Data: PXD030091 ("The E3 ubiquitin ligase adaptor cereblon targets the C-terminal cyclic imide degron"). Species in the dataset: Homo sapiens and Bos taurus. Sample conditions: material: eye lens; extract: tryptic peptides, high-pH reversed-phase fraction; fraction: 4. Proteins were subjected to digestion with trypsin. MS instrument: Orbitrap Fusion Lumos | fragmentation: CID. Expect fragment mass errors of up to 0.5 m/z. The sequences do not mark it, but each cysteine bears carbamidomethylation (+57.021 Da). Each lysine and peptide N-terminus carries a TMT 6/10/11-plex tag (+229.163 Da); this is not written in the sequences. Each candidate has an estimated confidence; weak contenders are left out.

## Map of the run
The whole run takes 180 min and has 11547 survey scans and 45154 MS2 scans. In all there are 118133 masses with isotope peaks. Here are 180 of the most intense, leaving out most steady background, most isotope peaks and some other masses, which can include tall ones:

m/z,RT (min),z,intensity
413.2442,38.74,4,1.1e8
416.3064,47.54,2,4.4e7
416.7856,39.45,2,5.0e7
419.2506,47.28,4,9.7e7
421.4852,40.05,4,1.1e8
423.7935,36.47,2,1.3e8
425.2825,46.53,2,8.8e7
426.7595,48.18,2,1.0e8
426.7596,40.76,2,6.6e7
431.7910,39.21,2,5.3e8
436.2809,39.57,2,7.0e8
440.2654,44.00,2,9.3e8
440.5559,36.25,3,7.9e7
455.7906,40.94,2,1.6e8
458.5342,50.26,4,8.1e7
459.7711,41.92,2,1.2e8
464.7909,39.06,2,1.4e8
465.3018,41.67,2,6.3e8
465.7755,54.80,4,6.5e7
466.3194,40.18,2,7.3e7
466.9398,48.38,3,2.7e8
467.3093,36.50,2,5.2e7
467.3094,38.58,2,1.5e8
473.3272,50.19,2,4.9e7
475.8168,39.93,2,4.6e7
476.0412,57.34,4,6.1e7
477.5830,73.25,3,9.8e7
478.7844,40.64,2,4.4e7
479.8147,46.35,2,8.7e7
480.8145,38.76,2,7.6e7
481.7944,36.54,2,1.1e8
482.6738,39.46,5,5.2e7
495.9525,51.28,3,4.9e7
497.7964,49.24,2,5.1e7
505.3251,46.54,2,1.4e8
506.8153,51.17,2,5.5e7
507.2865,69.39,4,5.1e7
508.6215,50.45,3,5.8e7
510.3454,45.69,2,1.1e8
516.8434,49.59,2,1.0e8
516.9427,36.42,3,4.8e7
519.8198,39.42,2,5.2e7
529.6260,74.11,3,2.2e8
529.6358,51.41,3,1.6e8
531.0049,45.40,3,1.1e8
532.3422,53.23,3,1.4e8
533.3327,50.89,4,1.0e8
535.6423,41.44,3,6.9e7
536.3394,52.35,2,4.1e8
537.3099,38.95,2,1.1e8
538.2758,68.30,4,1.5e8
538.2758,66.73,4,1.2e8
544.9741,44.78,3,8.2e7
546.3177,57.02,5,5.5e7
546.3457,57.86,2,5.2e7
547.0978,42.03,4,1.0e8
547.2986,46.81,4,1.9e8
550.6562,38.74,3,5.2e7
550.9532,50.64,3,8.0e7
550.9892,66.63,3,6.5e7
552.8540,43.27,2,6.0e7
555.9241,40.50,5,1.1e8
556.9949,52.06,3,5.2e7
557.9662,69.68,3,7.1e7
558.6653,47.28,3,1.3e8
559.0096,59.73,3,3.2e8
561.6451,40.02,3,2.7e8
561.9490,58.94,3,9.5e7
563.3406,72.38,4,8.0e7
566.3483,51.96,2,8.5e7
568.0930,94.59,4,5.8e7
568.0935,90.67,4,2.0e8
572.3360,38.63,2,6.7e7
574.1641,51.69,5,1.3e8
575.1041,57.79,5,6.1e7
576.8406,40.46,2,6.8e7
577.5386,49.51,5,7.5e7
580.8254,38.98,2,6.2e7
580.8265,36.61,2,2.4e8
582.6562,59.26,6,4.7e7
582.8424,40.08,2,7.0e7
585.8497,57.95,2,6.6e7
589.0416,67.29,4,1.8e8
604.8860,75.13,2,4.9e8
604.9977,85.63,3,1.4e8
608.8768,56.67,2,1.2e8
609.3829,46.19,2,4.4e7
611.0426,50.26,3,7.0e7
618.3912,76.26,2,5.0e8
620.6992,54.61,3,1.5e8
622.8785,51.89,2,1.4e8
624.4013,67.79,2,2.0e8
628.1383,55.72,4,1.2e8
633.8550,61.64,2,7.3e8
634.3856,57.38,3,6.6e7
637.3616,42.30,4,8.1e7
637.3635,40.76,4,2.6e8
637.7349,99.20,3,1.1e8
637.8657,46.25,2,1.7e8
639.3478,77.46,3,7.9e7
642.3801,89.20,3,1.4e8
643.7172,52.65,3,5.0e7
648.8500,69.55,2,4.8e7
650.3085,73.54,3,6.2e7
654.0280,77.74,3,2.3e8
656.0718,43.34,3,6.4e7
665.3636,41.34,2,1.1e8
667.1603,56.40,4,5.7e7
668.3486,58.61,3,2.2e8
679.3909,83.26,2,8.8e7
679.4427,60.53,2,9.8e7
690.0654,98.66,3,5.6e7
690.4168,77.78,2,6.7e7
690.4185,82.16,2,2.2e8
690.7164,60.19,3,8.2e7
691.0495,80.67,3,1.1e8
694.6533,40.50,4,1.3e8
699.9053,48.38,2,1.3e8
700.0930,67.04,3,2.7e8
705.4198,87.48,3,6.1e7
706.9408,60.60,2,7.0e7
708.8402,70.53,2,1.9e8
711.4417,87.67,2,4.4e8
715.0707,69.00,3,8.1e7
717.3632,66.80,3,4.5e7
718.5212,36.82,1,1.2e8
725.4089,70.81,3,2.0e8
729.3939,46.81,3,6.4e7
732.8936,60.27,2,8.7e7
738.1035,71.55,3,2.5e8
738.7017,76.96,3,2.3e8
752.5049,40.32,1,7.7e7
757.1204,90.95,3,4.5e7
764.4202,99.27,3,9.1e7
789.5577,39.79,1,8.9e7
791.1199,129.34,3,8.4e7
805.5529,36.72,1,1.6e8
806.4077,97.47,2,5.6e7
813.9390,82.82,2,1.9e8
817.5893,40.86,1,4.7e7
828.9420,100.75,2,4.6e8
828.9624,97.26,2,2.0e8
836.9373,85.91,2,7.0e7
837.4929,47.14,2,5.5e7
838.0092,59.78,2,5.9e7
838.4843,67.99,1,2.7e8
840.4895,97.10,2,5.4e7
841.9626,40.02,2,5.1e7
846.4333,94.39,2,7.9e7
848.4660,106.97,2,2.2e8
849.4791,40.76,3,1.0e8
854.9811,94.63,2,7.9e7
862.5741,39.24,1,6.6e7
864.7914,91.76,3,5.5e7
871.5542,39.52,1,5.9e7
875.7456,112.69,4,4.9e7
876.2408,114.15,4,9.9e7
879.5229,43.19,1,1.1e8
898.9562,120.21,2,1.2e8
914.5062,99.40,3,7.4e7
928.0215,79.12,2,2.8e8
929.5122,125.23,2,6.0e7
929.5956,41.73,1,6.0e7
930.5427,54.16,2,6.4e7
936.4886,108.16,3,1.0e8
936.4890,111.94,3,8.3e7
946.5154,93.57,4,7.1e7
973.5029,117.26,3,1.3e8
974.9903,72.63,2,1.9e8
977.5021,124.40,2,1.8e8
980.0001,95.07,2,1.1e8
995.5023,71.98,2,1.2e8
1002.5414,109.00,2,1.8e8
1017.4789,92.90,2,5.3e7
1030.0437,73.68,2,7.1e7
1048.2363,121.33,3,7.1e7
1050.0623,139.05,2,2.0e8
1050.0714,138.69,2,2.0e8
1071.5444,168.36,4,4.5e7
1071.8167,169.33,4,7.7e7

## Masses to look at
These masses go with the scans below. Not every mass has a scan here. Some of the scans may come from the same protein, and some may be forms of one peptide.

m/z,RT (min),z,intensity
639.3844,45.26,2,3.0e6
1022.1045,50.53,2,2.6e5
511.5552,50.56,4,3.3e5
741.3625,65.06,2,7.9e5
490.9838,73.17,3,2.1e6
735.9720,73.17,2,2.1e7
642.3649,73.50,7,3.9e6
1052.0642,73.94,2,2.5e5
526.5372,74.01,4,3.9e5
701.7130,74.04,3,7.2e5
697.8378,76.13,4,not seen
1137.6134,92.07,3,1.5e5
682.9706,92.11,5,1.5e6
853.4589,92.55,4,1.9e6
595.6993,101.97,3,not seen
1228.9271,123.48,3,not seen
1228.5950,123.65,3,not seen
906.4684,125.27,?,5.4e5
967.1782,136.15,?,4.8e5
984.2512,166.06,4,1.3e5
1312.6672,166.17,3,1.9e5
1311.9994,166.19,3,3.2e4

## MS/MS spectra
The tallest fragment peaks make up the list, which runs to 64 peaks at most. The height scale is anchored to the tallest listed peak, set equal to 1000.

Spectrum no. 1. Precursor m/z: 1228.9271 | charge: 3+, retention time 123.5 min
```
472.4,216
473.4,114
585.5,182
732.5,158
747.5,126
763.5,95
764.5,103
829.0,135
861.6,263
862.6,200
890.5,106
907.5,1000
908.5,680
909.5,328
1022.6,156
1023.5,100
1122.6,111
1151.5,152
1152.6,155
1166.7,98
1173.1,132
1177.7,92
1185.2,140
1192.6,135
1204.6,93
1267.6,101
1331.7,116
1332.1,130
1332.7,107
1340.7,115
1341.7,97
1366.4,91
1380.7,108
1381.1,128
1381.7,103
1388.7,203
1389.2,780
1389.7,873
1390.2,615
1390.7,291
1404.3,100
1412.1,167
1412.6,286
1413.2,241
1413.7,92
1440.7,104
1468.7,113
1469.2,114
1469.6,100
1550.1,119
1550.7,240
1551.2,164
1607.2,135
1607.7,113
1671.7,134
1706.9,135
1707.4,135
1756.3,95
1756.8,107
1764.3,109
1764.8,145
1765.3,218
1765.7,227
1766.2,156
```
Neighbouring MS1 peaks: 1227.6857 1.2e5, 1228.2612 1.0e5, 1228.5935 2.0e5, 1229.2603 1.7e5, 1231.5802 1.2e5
ID: LEIFEGCNFTGQ(deam)CLEFKEDCPFLQSR via the M+1 peak
Estimated confidence: 0.75
Could also be: LEIFEGCNFTGQCLEFKEDCPFLQ(deam)SR via the M+1 peak - 0.10
Labelled peaks, taking the likeliest candidate: {"y6+": 747.5, "y7+": 907.5, "y8+": 1022.6, "y9+": 1151.5, "y16++": 1122.6, "y17++": 1173.1, "y21++": 1412.1, "y23++": 1550.1, "y25++": 1671.7, "b2+": 472.4, "b3+": 585.5, "b4+": 732.5, "b5+": 861.6, "b8+": 1192.6, "b10+": 1440.7, "b18++": 1331.7, "b19++": 1389.2, "b20++": 1469.2, "y7+ iso1": 908.5, "y8+ iso1": 1023.5}

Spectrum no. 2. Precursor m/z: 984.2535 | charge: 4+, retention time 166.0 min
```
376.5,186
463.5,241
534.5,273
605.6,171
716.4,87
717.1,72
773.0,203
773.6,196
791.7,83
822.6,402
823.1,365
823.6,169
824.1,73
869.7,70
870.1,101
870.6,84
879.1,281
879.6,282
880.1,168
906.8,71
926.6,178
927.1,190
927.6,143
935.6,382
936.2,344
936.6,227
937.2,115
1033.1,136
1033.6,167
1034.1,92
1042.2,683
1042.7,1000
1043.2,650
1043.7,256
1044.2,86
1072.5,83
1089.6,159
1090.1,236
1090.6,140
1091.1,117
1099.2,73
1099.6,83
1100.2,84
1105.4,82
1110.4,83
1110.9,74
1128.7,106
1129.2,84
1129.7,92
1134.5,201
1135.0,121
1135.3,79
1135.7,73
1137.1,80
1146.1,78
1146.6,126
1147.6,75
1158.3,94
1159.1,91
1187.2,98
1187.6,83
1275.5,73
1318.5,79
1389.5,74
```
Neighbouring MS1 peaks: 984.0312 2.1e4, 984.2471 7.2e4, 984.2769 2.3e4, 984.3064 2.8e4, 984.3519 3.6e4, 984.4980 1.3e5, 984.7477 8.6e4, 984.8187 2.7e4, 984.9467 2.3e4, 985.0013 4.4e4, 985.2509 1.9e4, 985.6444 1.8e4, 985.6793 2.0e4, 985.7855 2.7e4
ID: FALNNPEMVEGLVLINVNPCAEGWMDWAASK
Estimated confidence: 0.90
Could also be: -
Labelled peaks: {"y1+": 376.5, "y2+": 463.5, "y3+": 534.5, "y4+": 605.6, "y5+": 791.7, "y6+": 906.8, "y16++": 1033.1, "y17++": 1089.6, "y18++": 1146.1, "b13++": 822.6, "b15++": 935.6, "b17++": 1042.2, "b18++": 1099.2, "y5-H2O+": 773.6, "b8-H2O+": 1128.7, "y14++ or b15-H2O++": 926.6}

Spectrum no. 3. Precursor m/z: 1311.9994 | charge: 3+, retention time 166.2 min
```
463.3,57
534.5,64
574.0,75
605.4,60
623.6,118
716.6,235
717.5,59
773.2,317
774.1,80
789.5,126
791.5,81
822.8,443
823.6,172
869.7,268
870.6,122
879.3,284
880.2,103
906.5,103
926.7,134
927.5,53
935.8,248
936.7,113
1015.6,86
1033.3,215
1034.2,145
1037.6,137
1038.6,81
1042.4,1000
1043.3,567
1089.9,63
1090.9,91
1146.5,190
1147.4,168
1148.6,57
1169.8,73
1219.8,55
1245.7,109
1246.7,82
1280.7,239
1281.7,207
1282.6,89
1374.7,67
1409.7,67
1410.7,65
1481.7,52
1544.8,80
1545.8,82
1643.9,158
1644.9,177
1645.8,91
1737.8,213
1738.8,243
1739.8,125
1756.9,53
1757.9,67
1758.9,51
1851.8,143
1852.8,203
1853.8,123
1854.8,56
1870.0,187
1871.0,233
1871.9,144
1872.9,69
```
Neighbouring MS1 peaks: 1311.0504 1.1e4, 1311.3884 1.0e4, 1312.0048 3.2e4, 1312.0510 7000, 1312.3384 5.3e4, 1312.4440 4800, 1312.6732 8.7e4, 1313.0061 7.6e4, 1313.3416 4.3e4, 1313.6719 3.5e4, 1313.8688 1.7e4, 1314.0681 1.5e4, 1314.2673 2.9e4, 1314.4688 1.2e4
The same neutral mass as scan 2, at another charge and at about the same time. Recurring here: that scan's b13++, b15++, b17++, y2+, y3+, y4+, y5+ and y6+.
ID: FALNNPEMVEGLVLINVNPCAEGWMDWAASK
Estimated confidence: 0.99
Could also be: -
Labelled peaks: {"y2+": 463.3, "y3+": 534.5, "y4+": 605.4, "y5+": 791.5, "y6+": 906.5, "y7+": 1037.6, "y9+": 1280.7, "y10+": 1409.7, "y13+": 1737.8, "y14+": 1851.8, "b5+": 789.5, "b7+": 1015.6, "b9+": 1245.7, "b10+": 1374.7, "b12+": 1544.8, "b12++": 773.2, "b13+": 1643.9, "b13++": 822.8, "b14+": 1756.9, "b15+": 1870.0, "b15++": 935.8, "b17++": 1042.4, "b15-H2O++ or y14++": 926.7, "y16++ or b17-H2O++": 1033.3, "b8+ or y18++": 1146.5, "y7+ iso1": 1038.6, "b9+ iso1": 1246.7, "y9+ iso1": 1281.7, "y10+ iso1": 1410.7, "b12+ iso1": 1545.8, "b13+ iso1": 1644.9, "y13+ iso1": 1738.8, "b14+ iso1": 1757.9, "y14+ iso1": 1852.8, "b15+ iso1": 1871.0}

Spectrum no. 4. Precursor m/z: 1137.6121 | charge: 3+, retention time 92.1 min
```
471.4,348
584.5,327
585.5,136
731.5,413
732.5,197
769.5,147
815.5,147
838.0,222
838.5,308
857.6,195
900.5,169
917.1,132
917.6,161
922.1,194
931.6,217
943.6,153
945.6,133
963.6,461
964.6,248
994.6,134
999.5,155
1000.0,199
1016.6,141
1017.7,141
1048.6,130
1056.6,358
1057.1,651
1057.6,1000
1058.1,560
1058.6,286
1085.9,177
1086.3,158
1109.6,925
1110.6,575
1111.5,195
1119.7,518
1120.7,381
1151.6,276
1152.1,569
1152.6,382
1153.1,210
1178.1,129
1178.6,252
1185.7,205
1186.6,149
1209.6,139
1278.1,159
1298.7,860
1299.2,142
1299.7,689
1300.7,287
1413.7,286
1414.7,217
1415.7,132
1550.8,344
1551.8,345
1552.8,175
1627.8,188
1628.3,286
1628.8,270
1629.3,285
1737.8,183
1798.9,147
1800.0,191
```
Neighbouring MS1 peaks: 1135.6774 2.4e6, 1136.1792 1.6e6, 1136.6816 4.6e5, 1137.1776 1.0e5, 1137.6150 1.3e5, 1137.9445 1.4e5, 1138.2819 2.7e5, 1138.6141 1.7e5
ID: GLENTLHDAKHWHDIELQNLGAVVSR
Estimated confidence: 0.90
Could also be: -
Labelled peaks: {"y8+": 815.5, "y9+": 943.6, "y10+": 1056.6, "y11+": 1185.7, "y12+": 1298.7, "y13+": 1413.7, "y14+": 1550.8, "y18++": 1151.6, "y19++": 1209.6, "y20++": 1278.1, "b6+": 857.6, "b7+": 994.6, "b8+": 1109.6, "b10++": 769.5, "b11++": 838.0, "b13++": 999.5, "b14++": 1057.1, "b16++": 1178.1, "a9+": 1152.6, "b8+ iso1": 1110.6, "y11+ iso1": 1186.6, "y13+ iso1": 1414.7, "y14+ iso1": 1551.8}

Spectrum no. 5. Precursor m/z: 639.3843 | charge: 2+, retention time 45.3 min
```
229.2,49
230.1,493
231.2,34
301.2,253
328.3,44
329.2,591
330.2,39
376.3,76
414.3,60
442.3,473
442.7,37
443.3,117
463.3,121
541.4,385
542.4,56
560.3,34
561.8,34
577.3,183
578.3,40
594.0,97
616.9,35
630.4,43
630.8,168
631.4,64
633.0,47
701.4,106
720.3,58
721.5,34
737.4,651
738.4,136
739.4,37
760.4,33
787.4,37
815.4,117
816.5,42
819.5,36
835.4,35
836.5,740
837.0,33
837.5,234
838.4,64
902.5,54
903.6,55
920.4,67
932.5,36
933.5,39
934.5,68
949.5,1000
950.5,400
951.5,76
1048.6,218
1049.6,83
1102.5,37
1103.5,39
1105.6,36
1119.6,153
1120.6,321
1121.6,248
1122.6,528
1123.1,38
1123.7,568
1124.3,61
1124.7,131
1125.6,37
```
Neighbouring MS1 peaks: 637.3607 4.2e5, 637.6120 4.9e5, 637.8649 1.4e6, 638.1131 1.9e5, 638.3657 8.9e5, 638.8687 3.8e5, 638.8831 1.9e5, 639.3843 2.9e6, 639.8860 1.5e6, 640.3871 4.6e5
ID: VIVCNSK
Estimated confidence: 0.99
Could also be: -
Labelled peaks: {"y1+": 376.3, "y2+": 463.3, "y3+": 577.3, "y4+": 737.4, "y5+": 836.5, "y6+": 949.5, "b1+": 329.2, "b2+": 442.3, "b3+": 541.4, "b4+": 701.4, "b5+": 815.4, "b6+": 902.5, "y3-NH3+": 560.3, "y4-NH3+": 720.3, "y5-NH3+": 819.5, "y6-NH3+": 932.5, "a1+": 301.2, "a2+": 414.3, "a5+": 787.4, "precursor-H2O++": 630.4, "b3+ iso1": 542.4, "y3+ iso1": 578.3, "y4-NH3+ iso1": 721.5, "y4+ iso1": 738.4, "b5+ iso1": 816.5, "y6+ iso1": 950.5}

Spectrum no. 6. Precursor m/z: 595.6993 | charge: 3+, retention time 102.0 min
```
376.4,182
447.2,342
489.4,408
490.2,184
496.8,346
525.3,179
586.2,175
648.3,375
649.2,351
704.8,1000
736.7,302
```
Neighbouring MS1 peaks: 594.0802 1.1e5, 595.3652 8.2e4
ID: FLITSTGALYIK
Estimated confidence: 0.90
Could also be: -
Labelled peaks: {"y1+": 376.4, "y2+": 489.4, "y10++": 648.3, "b6++ or y6++": 447.2}

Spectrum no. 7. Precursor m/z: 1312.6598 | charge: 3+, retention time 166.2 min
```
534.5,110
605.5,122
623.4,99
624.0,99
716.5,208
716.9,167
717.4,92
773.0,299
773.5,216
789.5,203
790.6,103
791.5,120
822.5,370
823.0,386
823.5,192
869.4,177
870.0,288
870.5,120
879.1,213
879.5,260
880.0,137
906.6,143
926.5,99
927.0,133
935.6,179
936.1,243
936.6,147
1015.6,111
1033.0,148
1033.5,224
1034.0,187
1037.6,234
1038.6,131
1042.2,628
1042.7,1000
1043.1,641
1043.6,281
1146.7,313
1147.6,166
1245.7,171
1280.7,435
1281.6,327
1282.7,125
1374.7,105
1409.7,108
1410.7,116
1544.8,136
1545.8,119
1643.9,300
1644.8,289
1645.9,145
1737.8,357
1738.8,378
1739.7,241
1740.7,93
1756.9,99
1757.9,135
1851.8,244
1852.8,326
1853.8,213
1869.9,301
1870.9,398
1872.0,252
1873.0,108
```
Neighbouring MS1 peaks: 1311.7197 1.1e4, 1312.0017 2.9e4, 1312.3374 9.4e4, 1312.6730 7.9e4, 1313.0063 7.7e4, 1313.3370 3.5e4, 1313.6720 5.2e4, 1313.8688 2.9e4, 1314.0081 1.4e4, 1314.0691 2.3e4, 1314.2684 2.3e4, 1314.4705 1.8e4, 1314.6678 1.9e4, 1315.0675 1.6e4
ID: FALNNPEMVEGLVLINVNPCAEGWMDWAASK via the M+2 peak
Estimated confidence: 0.85
Could also be: FALNNPEMVEGLVLINVN(deam)PCAEGWMDWAASK via the M+1 peak - 0.10
Labelled peaks, taking the likeliest candidate: {"y3+": 534.5, "y4+": 605.5, "y5+": 791.5, "y6+": 906.6, "y7+": 1037.6, "y9+": 1280.7, "y10+": 1409.7, "y13+": 1737.8, "y14+": 1851.8, "b5+": 789.5, "b7+": 1015.6, "b9+": 1245.7, "b10+": 1374.7, "b12+": 1544.8, "b13+": 1643.9, "b13++": 822.5, "b14+": 1756.9, "b15+": 1869.9, "b15++": 935.6, "b17++": 1042.2, "b6-NH3+ or y13++": 869.4, "y14++ or b15-H2O++": 926.5, "y16++ or b17-H2O++": 1033.0, "b5+ iso1": 790.6, "y7+ iso1": 1038.6, "y9+ iso1": 1281.6, "y10+ iso1": 1410.7, "b12+ iso1": 1545.8, "b13+ iso1": 1644.8, "y13+ iso1": 1738.8, "b14+ iso1": 1757.9, "y14+ iso1": 1852.8, "b15+ iso1": 1870.9}

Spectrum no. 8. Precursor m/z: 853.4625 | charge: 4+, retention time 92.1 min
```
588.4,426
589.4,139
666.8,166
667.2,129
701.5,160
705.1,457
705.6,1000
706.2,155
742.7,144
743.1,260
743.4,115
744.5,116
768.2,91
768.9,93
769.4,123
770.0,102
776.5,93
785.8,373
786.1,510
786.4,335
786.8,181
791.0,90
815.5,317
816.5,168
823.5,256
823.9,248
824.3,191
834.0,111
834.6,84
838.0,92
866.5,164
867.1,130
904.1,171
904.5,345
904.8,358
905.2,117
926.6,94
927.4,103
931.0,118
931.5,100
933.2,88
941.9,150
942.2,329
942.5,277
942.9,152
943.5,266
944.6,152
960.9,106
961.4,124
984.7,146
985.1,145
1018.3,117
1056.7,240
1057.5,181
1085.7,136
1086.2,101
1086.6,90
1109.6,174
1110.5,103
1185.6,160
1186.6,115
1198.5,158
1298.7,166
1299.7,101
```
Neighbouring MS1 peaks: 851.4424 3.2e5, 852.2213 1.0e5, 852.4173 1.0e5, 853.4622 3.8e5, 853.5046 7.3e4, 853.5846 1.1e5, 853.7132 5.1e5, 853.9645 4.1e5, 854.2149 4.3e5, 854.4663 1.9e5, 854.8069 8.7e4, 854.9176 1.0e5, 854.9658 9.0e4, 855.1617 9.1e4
Same neutral mass as scan 4, at another charge and at about the same time. Shared peaks include scan 4's b8+, b10++, b11++, y8+, y9+, y10+ and y11+.
ID: GLENTLHDAKHWHDIELQNLGAVVSR
Estimated confidence: 0.99
Could also be: -
Labelled peaks: {"y6+": 588.4, "y7+": 701.5, "y8+": 815.5, "y9+": 943.5, "y10+": 1056.7, "y11+": 1185.6, "b5+": 744.5, "b8+": 1109.6, "b10++": 769.4, "b11++": 838.0, "b12++": 931.0, "b14+++": 705.1, "b16+++": 786.1, "b19+++": 904.5, "b20+++": 942.2, "y12+ or b18++": 1298.7, "y6+ iso1": 589.4, "y8+ iso1": 816.5, "y9+ iso1": 944.6, "y10+ iso1": 1057.5, "b8+ iso1": 1110.5, "y11+ iso1": 1186.6}

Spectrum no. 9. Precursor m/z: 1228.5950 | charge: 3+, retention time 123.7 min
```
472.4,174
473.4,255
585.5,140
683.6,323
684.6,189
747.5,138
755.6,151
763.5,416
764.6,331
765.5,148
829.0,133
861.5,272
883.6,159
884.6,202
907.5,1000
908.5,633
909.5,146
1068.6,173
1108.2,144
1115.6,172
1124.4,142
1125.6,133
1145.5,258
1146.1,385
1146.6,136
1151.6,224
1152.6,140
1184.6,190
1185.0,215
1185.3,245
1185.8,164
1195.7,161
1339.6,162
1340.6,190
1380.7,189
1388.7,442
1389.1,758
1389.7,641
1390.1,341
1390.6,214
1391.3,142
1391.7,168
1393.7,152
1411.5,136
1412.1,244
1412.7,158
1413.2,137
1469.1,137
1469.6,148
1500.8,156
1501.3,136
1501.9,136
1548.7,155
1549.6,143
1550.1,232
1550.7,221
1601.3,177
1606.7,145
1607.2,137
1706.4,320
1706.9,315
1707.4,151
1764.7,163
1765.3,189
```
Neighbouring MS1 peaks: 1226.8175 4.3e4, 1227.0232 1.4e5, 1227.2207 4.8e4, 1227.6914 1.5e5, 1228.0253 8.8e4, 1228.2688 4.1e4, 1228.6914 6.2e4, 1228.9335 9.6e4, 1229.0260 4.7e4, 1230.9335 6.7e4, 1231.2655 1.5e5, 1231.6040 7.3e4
ID: LEIFEGCNFTGQCLEFKEDCPFLQSR via the M+1 peak
Estimated confidence: 0.70
Could also be: LEIFEGCN(deam)FTGQCLEFKEDCPFLQSR - 0.10
Labelled peaks, taking the likeliest candidate: {"y6+": 747.5, "y7+": 907.5, "y9+": 1151.6, "y21++": 1412.1, "y23++": 1550.1, "y24++": 1606.7, "b2+": 472.4, "b3+": 585.5, "b5+": 861.5, "b9+": 1339.6, "b19++": 1389.1, "b20++": 1469.1, "b13-H2O++": 884.6, "y7+ iso1": 908.5, "y9+ iso1": 1152.6}

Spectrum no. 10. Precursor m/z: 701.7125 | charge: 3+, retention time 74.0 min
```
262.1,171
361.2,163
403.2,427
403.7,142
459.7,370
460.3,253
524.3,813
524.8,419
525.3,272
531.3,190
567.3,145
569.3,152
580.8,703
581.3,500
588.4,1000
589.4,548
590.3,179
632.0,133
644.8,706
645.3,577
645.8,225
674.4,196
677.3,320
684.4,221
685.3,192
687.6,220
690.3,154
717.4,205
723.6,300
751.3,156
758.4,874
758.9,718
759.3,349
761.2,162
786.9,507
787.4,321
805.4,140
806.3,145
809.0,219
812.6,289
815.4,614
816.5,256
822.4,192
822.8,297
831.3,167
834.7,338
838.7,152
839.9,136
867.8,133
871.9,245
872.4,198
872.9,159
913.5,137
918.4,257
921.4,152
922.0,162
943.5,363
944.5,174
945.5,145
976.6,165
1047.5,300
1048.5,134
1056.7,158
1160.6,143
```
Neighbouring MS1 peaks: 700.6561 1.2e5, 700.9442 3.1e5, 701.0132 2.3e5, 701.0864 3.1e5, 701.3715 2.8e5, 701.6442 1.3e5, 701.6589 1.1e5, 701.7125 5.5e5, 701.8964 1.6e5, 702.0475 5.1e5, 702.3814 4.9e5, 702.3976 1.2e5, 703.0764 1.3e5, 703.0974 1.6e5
Relative to scan 4, the neutral mass is about 1307.70 Da lighter. Shared peaks include that scan's y8+, y9+ and y10+. Shifted by that mass, divided by the ion's charge: that scan's b14++ to 403.2 (b4++ here), b16++ to 524.3 (b6++ here).
ID: HWHDIELQNLGAVVSR
Estimated confidence: 0.99
Could also be: -
Labelled peaks: {"y2+": 262.1, "y3+": 361.2, "y4+": 460.3, "y5+": 531.3, "y6+": 588.4, "y8+": 815.4, "y9+": 943.5, "y10+": 1056.7, "b3+": 690.3, "b4+": 805.4, "b4++": 403.2, "b5+": 918.4, "b5++": 459.7, "b6+": 1047.5, "b6++": 524.3, "b7+": 1160.6, "b7++": 580.8, "b8++": 644.8, "b10++": 758.4, "b11++": 786.9, "b12++": 822.4, "b13++": 871.9, "b14++": 922.0, "y8+ iso1": 816.5, "y9+ iso1": 944.5, "b6+ iso1": 1048.5}

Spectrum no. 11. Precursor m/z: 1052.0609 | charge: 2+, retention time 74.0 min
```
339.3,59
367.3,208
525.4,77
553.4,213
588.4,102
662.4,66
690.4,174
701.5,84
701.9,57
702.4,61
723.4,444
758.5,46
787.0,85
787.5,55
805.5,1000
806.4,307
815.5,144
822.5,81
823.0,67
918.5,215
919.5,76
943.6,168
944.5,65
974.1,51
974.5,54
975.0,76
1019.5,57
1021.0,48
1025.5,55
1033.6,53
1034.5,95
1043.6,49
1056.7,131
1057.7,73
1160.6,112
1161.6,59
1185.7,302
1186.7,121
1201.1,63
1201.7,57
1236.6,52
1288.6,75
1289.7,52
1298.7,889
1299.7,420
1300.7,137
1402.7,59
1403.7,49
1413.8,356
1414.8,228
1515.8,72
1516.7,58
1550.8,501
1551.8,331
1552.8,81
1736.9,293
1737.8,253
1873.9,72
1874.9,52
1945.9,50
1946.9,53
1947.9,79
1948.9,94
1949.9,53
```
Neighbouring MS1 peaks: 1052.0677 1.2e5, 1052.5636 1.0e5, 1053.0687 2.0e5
The same neutral mass as scan 10, in a different charge state and at about the same time. The peaks in common include that scan's b7+, b10++, b11++, b12++, y6+, y8+, y9+ and y10+.
ID: HWHDIELQNLGAVVSR
Estimated confidence: 0.90
Could also be: -
Labelled peaks: {"y6+": 588.4, "y7+": 701.5, "y8+": 815.5, "y9+": 943.6, "y10+": 1056.7, "y11+": 1185.7, "y12+": 1298.7, "y13+": 1413.8, "y14+": 1550.8, "y15+": 1736.9, "b1+": 367.3, "b2+": 553.4, "b3+": 690.4, "b4+": 805.5, "b5+": 918.5, "b7+": 1160.6, "b8+": 1288.6, "b9+": 1402.7, "b9++": 701.9, "b10+": 1515.8, "b10++": 758.5, "b11++": 787.0, "b12++": 822.5, "b4-H2O+": 787.5, "a1+": 339.3, "a2+": 525.4, "a3+": 662.4, "a6+": 1019.5, "b4+ iso1": 806.4, "b5+ iso1": 919.5, "y9+ iso1": 944.5, "y10+ iso1": 1057.7, "b7+ iso1": 1161.6, "y11+ iso1": 1186.7, "b8+ iso1": 1289.7, "y12+ iso1": 1299.7, "b9+ iso1": 1403.7, "y13+ iso1": 1414.8, "b10+ iso1": 1516.7, "y14+ iso1": 1551.8, "y15+ iso1": 1737.8}

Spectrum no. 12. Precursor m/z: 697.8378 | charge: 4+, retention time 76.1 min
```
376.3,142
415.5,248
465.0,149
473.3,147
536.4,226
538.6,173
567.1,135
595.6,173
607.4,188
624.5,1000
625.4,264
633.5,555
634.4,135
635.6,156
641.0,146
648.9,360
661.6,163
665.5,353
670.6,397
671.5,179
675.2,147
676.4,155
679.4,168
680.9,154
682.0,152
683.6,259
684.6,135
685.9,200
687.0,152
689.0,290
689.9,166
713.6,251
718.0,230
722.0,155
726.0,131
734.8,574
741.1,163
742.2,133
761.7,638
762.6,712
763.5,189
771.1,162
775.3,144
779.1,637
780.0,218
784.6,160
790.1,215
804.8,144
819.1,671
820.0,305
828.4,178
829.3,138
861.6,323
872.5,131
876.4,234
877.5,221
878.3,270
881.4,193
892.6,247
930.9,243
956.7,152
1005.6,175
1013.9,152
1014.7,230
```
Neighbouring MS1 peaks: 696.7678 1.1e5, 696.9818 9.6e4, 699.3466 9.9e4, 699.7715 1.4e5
ID: KLEVFGDCDNFQDHGFMN(deam)R
Estimated confidence: 0.80
Could also be: KLEVFGDCDNFQDHGFMNR via the M+1 peak - 0.10
Labelled peaks, taking the likeliest candidate: {"y6+": 762.6, "y8+": 1005.6, "y15++": 930.9, "y18+++": 734.8, "b3++": 415.5, "b4++": 465.0, "b5++": 538.6, "b6++": 567.1, "b7++": 624.5, "b10++": 819.1, "b11++": 892.6, "b12++": 956.7, "y6+ iso1": 763.5}

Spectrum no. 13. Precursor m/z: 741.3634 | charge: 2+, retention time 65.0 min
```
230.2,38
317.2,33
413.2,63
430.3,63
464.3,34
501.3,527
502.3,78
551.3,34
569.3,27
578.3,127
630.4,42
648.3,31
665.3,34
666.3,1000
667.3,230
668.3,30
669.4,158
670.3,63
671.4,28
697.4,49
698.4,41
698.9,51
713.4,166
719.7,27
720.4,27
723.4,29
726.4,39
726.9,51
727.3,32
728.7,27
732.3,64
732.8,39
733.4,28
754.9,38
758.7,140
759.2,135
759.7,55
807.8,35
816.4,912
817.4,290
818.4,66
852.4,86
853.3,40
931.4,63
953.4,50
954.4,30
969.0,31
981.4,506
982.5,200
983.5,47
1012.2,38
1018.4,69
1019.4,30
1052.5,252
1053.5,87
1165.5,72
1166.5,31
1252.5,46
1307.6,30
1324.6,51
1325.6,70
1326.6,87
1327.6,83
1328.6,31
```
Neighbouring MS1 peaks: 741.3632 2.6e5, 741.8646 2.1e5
ID: SFSDWEAPSAR
Estimated confidence: 0.99
Could also be: -
Labelled peaks: {"y4+": 430.3, "y5+": 501.3, "y6+": 630.4, "y7+": 816.4, "y8+": 931.4, "y9+": 1018.4, "y10+": 1165.5, "b1+": 317.2, "b2+": 464.3, "b3+": 551.3, "b4+": 666.3, "b5+": 852.4, "b6+": 981.4, "b7+": 1052.5, "b10+": 1307.6, "y4-NH3+": 413.2, "b4-H2O+": 648.3, "a6+": 953.4, "precursor-H2O++": 732.3, "y5+ iso1": 502.3, "b4+ iso1": 667.3, "y7+ iso1": 817.4, "b5+ iso1": 853.3, "b6+ iso1": 982.5, "y9+ iso1": 1019.4, "b7+ iso1": 1053.5, "y10+ iso1": 1166.5}

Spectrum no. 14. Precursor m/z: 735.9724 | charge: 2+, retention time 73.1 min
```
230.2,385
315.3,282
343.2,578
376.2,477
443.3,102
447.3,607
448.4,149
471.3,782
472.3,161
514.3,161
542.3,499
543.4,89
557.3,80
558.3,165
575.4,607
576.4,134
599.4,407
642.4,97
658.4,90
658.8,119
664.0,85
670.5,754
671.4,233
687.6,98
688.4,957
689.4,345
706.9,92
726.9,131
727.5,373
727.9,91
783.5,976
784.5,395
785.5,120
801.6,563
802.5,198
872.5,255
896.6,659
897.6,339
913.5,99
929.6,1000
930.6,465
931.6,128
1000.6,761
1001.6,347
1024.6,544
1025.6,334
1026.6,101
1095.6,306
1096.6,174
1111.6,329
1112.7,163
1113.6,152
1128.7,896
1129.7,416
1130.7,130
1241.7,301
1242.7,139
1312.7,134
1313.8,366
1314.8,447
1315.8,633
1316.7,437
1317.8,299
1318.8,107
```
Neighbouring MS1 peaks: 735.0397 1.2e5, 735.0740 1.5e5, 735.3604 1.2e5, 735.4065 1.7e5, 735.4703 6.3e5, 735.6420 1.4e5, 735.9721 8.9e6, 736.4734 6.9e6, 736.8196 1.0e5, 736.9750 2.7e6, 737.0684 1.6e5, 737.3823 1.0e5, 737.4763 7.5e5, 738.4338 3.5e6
ID: LQAGALLQAK
Estimated confidence: 0.99
Could also be: -
Labelled peaks: {"y1+": 376.2, "y2+": 447.3, "y3+": 575.4, "y4+": 688.4, "y5+": 801.6, "y6+": 872.5, "y7+": 929.6, "y8+": 1000.6, "y9+": 1128.7, "b1+": 343.2, "b2+": 471.3, "b3+": 542.3, "b4+": 599.4, "b6+": 783.5, "b7+": 896.6, "b8+": 1024.6, "b9+": 1095.6, "y3-H2O+": 557.3, "y3-NH3+": 558.3, "a1+": 315.3, "a2+": 443.3, "a3+": 514.3, "a5+": 642.4, "b5+ or y4-H2O+": 670.5, "precursor-H2O++": 726.9, "y2+ iso1": 448.4, "b2+ iso1": 472.3, "b3+ iso1": 543.4, "y3+ iso1": 576.4, "y4+ iso1": 689.4, "b6+ iso1": 784.5, "y5+ iso1": 802.5, "b7+ iso1": 897.6, "y7+ iso1": 930.6, "y8+ iso1": 1001.6, "b8+ iso1": 1025.6, "b9+ iso1": 1096.6, "y9+ iso1": 1129.7}

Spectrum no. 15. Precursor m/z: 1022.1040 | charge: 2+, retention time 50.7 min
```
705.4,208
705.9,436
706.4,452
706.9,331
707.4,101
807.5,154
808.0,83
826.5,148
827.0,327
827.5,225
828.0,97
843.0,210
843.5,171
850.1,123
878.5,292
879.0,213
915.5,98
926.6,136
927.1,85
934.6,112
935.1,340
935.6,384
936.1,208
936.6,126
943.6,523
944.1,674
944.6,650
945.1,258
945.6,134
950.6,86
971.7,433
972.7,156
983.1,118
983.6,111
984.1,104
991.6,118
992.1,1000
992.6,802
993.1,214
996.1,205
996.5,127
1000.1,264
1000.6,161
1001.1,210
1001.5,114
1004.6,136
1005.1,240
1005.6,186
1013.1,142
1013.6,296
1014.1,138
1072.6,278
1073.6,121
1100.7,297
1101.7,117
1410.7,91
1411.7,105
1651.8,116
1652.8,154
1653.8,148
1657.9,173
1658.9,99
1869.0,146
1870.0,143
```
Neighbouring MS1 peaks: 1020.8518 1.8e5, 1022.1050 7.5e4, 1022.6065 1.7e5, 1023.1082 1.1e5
ID: RAQTQEEKLAAALR
Estimated confidence: 0.99
Could also be: -
Labelled peaks: {"y7+": 971.7, "y8+": 1100.7, "y13+": 1657.9, "b6+": 943.6, "b7+": 1072.6, "b13+": 1869.0, "b13++": 935.1, "b6-NH3+": 926.6, "b8-H2O+": 1411.7, "a6+": 915.5, "precursor-H2O++": 1013.1, "y7+ iso1": 972.7, "b7+ iso1": 1073.6, "y8+ iso1": 1101.7, "y13+ iso1": 1658.9, "b13+ iso1": 1870.0}

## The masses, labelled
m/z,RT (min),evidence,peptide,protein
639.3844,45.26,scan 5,VIVCNSK,LGALS3
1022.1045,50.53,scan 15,RAQTQEEKLAAALR,BFSP2
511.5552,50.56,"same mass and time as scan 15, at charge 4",RAQTQEEKLAAALR,BFSP2
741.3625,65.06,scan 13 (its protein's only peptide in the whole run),SFSDWEAPSAR,CRYGN (rests on one peptide)
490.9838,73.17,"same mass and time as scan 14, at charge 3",LQAGALLQAK,BFSP2
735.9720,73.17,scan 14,LQAGALLQAK,BFSP2
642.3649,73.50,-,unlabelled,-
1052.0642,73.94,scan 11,HWHDIELQNLGAVVSR,BFSP2
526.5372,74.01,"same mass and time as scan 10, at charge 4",HWHDIELQNLGAVVSR,BFSP2
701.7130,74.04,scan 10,HWHDIELQNLGAVVSR,BFSP2
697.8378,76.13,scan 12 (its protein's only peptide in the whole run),KLEVFGDCDNFQDHGFMN(deam)R (uncertain),CRYGN (rests on one peptide)
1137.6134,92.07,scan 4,GLENTLHDAKHWHDIELQNLGAVVSR,BFSP2
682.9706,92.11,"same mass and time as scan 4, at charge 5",GLENTLHDAKHWHDIELQNLGAVVSR,BFSP2
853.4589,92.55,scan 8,GLENTLHDAKHWHDIELQNLGAVVSR,BFSP2
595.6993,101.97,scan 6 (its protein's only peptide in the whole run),FLITSTGALYIK,DSCAM (rests on one peptide)
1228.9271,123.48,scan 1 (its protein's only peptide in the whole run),LEIFEGCNFTGQ(deam)CLEFKEDCPFLQSR via the M+1 peak (uncertain),CRYGN (rests on one peptide)
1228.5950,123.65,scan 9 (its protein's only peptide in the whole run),LEIFEGCNFTGQCLEFKEDCPFLQSR via the M+1 peak (uncertain),"CRYGN, if the peptide is right (rests on one peptide)"
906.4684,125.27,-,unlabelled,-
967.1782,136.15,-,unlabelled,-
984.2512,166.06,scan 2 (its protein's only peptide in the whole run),FALNNPEMVEGLVLINVNPCAEGWMDWAASK,NDRG1 (rests on one peptide)
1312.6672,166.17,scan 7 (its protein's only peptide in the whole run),FALNNPEMVEGLVLINVNPCAEGWMDWAASK via the M+2 peak,NDRG1 (rests on one peptide)
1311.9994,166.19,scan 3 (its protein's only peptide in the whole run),FALNNPEMVEGLVLINVNPCAEGWMDWAASK,NDRG1 (rests on one peptide)

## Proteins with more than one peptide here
- Scans 1, 12 and 13: 3 peptides of Gamma-crystallin N (CRYGN, A0AAA9SAW0). These scans cover residues 22-40, 99-124 and 164-174 of its 184 residues. Scan 9 may belong here too.
- Scans 4, 8, 10, 11, 14 and 15: 4 peptides of Phakinin (BFSP2, Q28177). These scans cover residues 288-297, 305-318 and 344-369 of its 415 residues.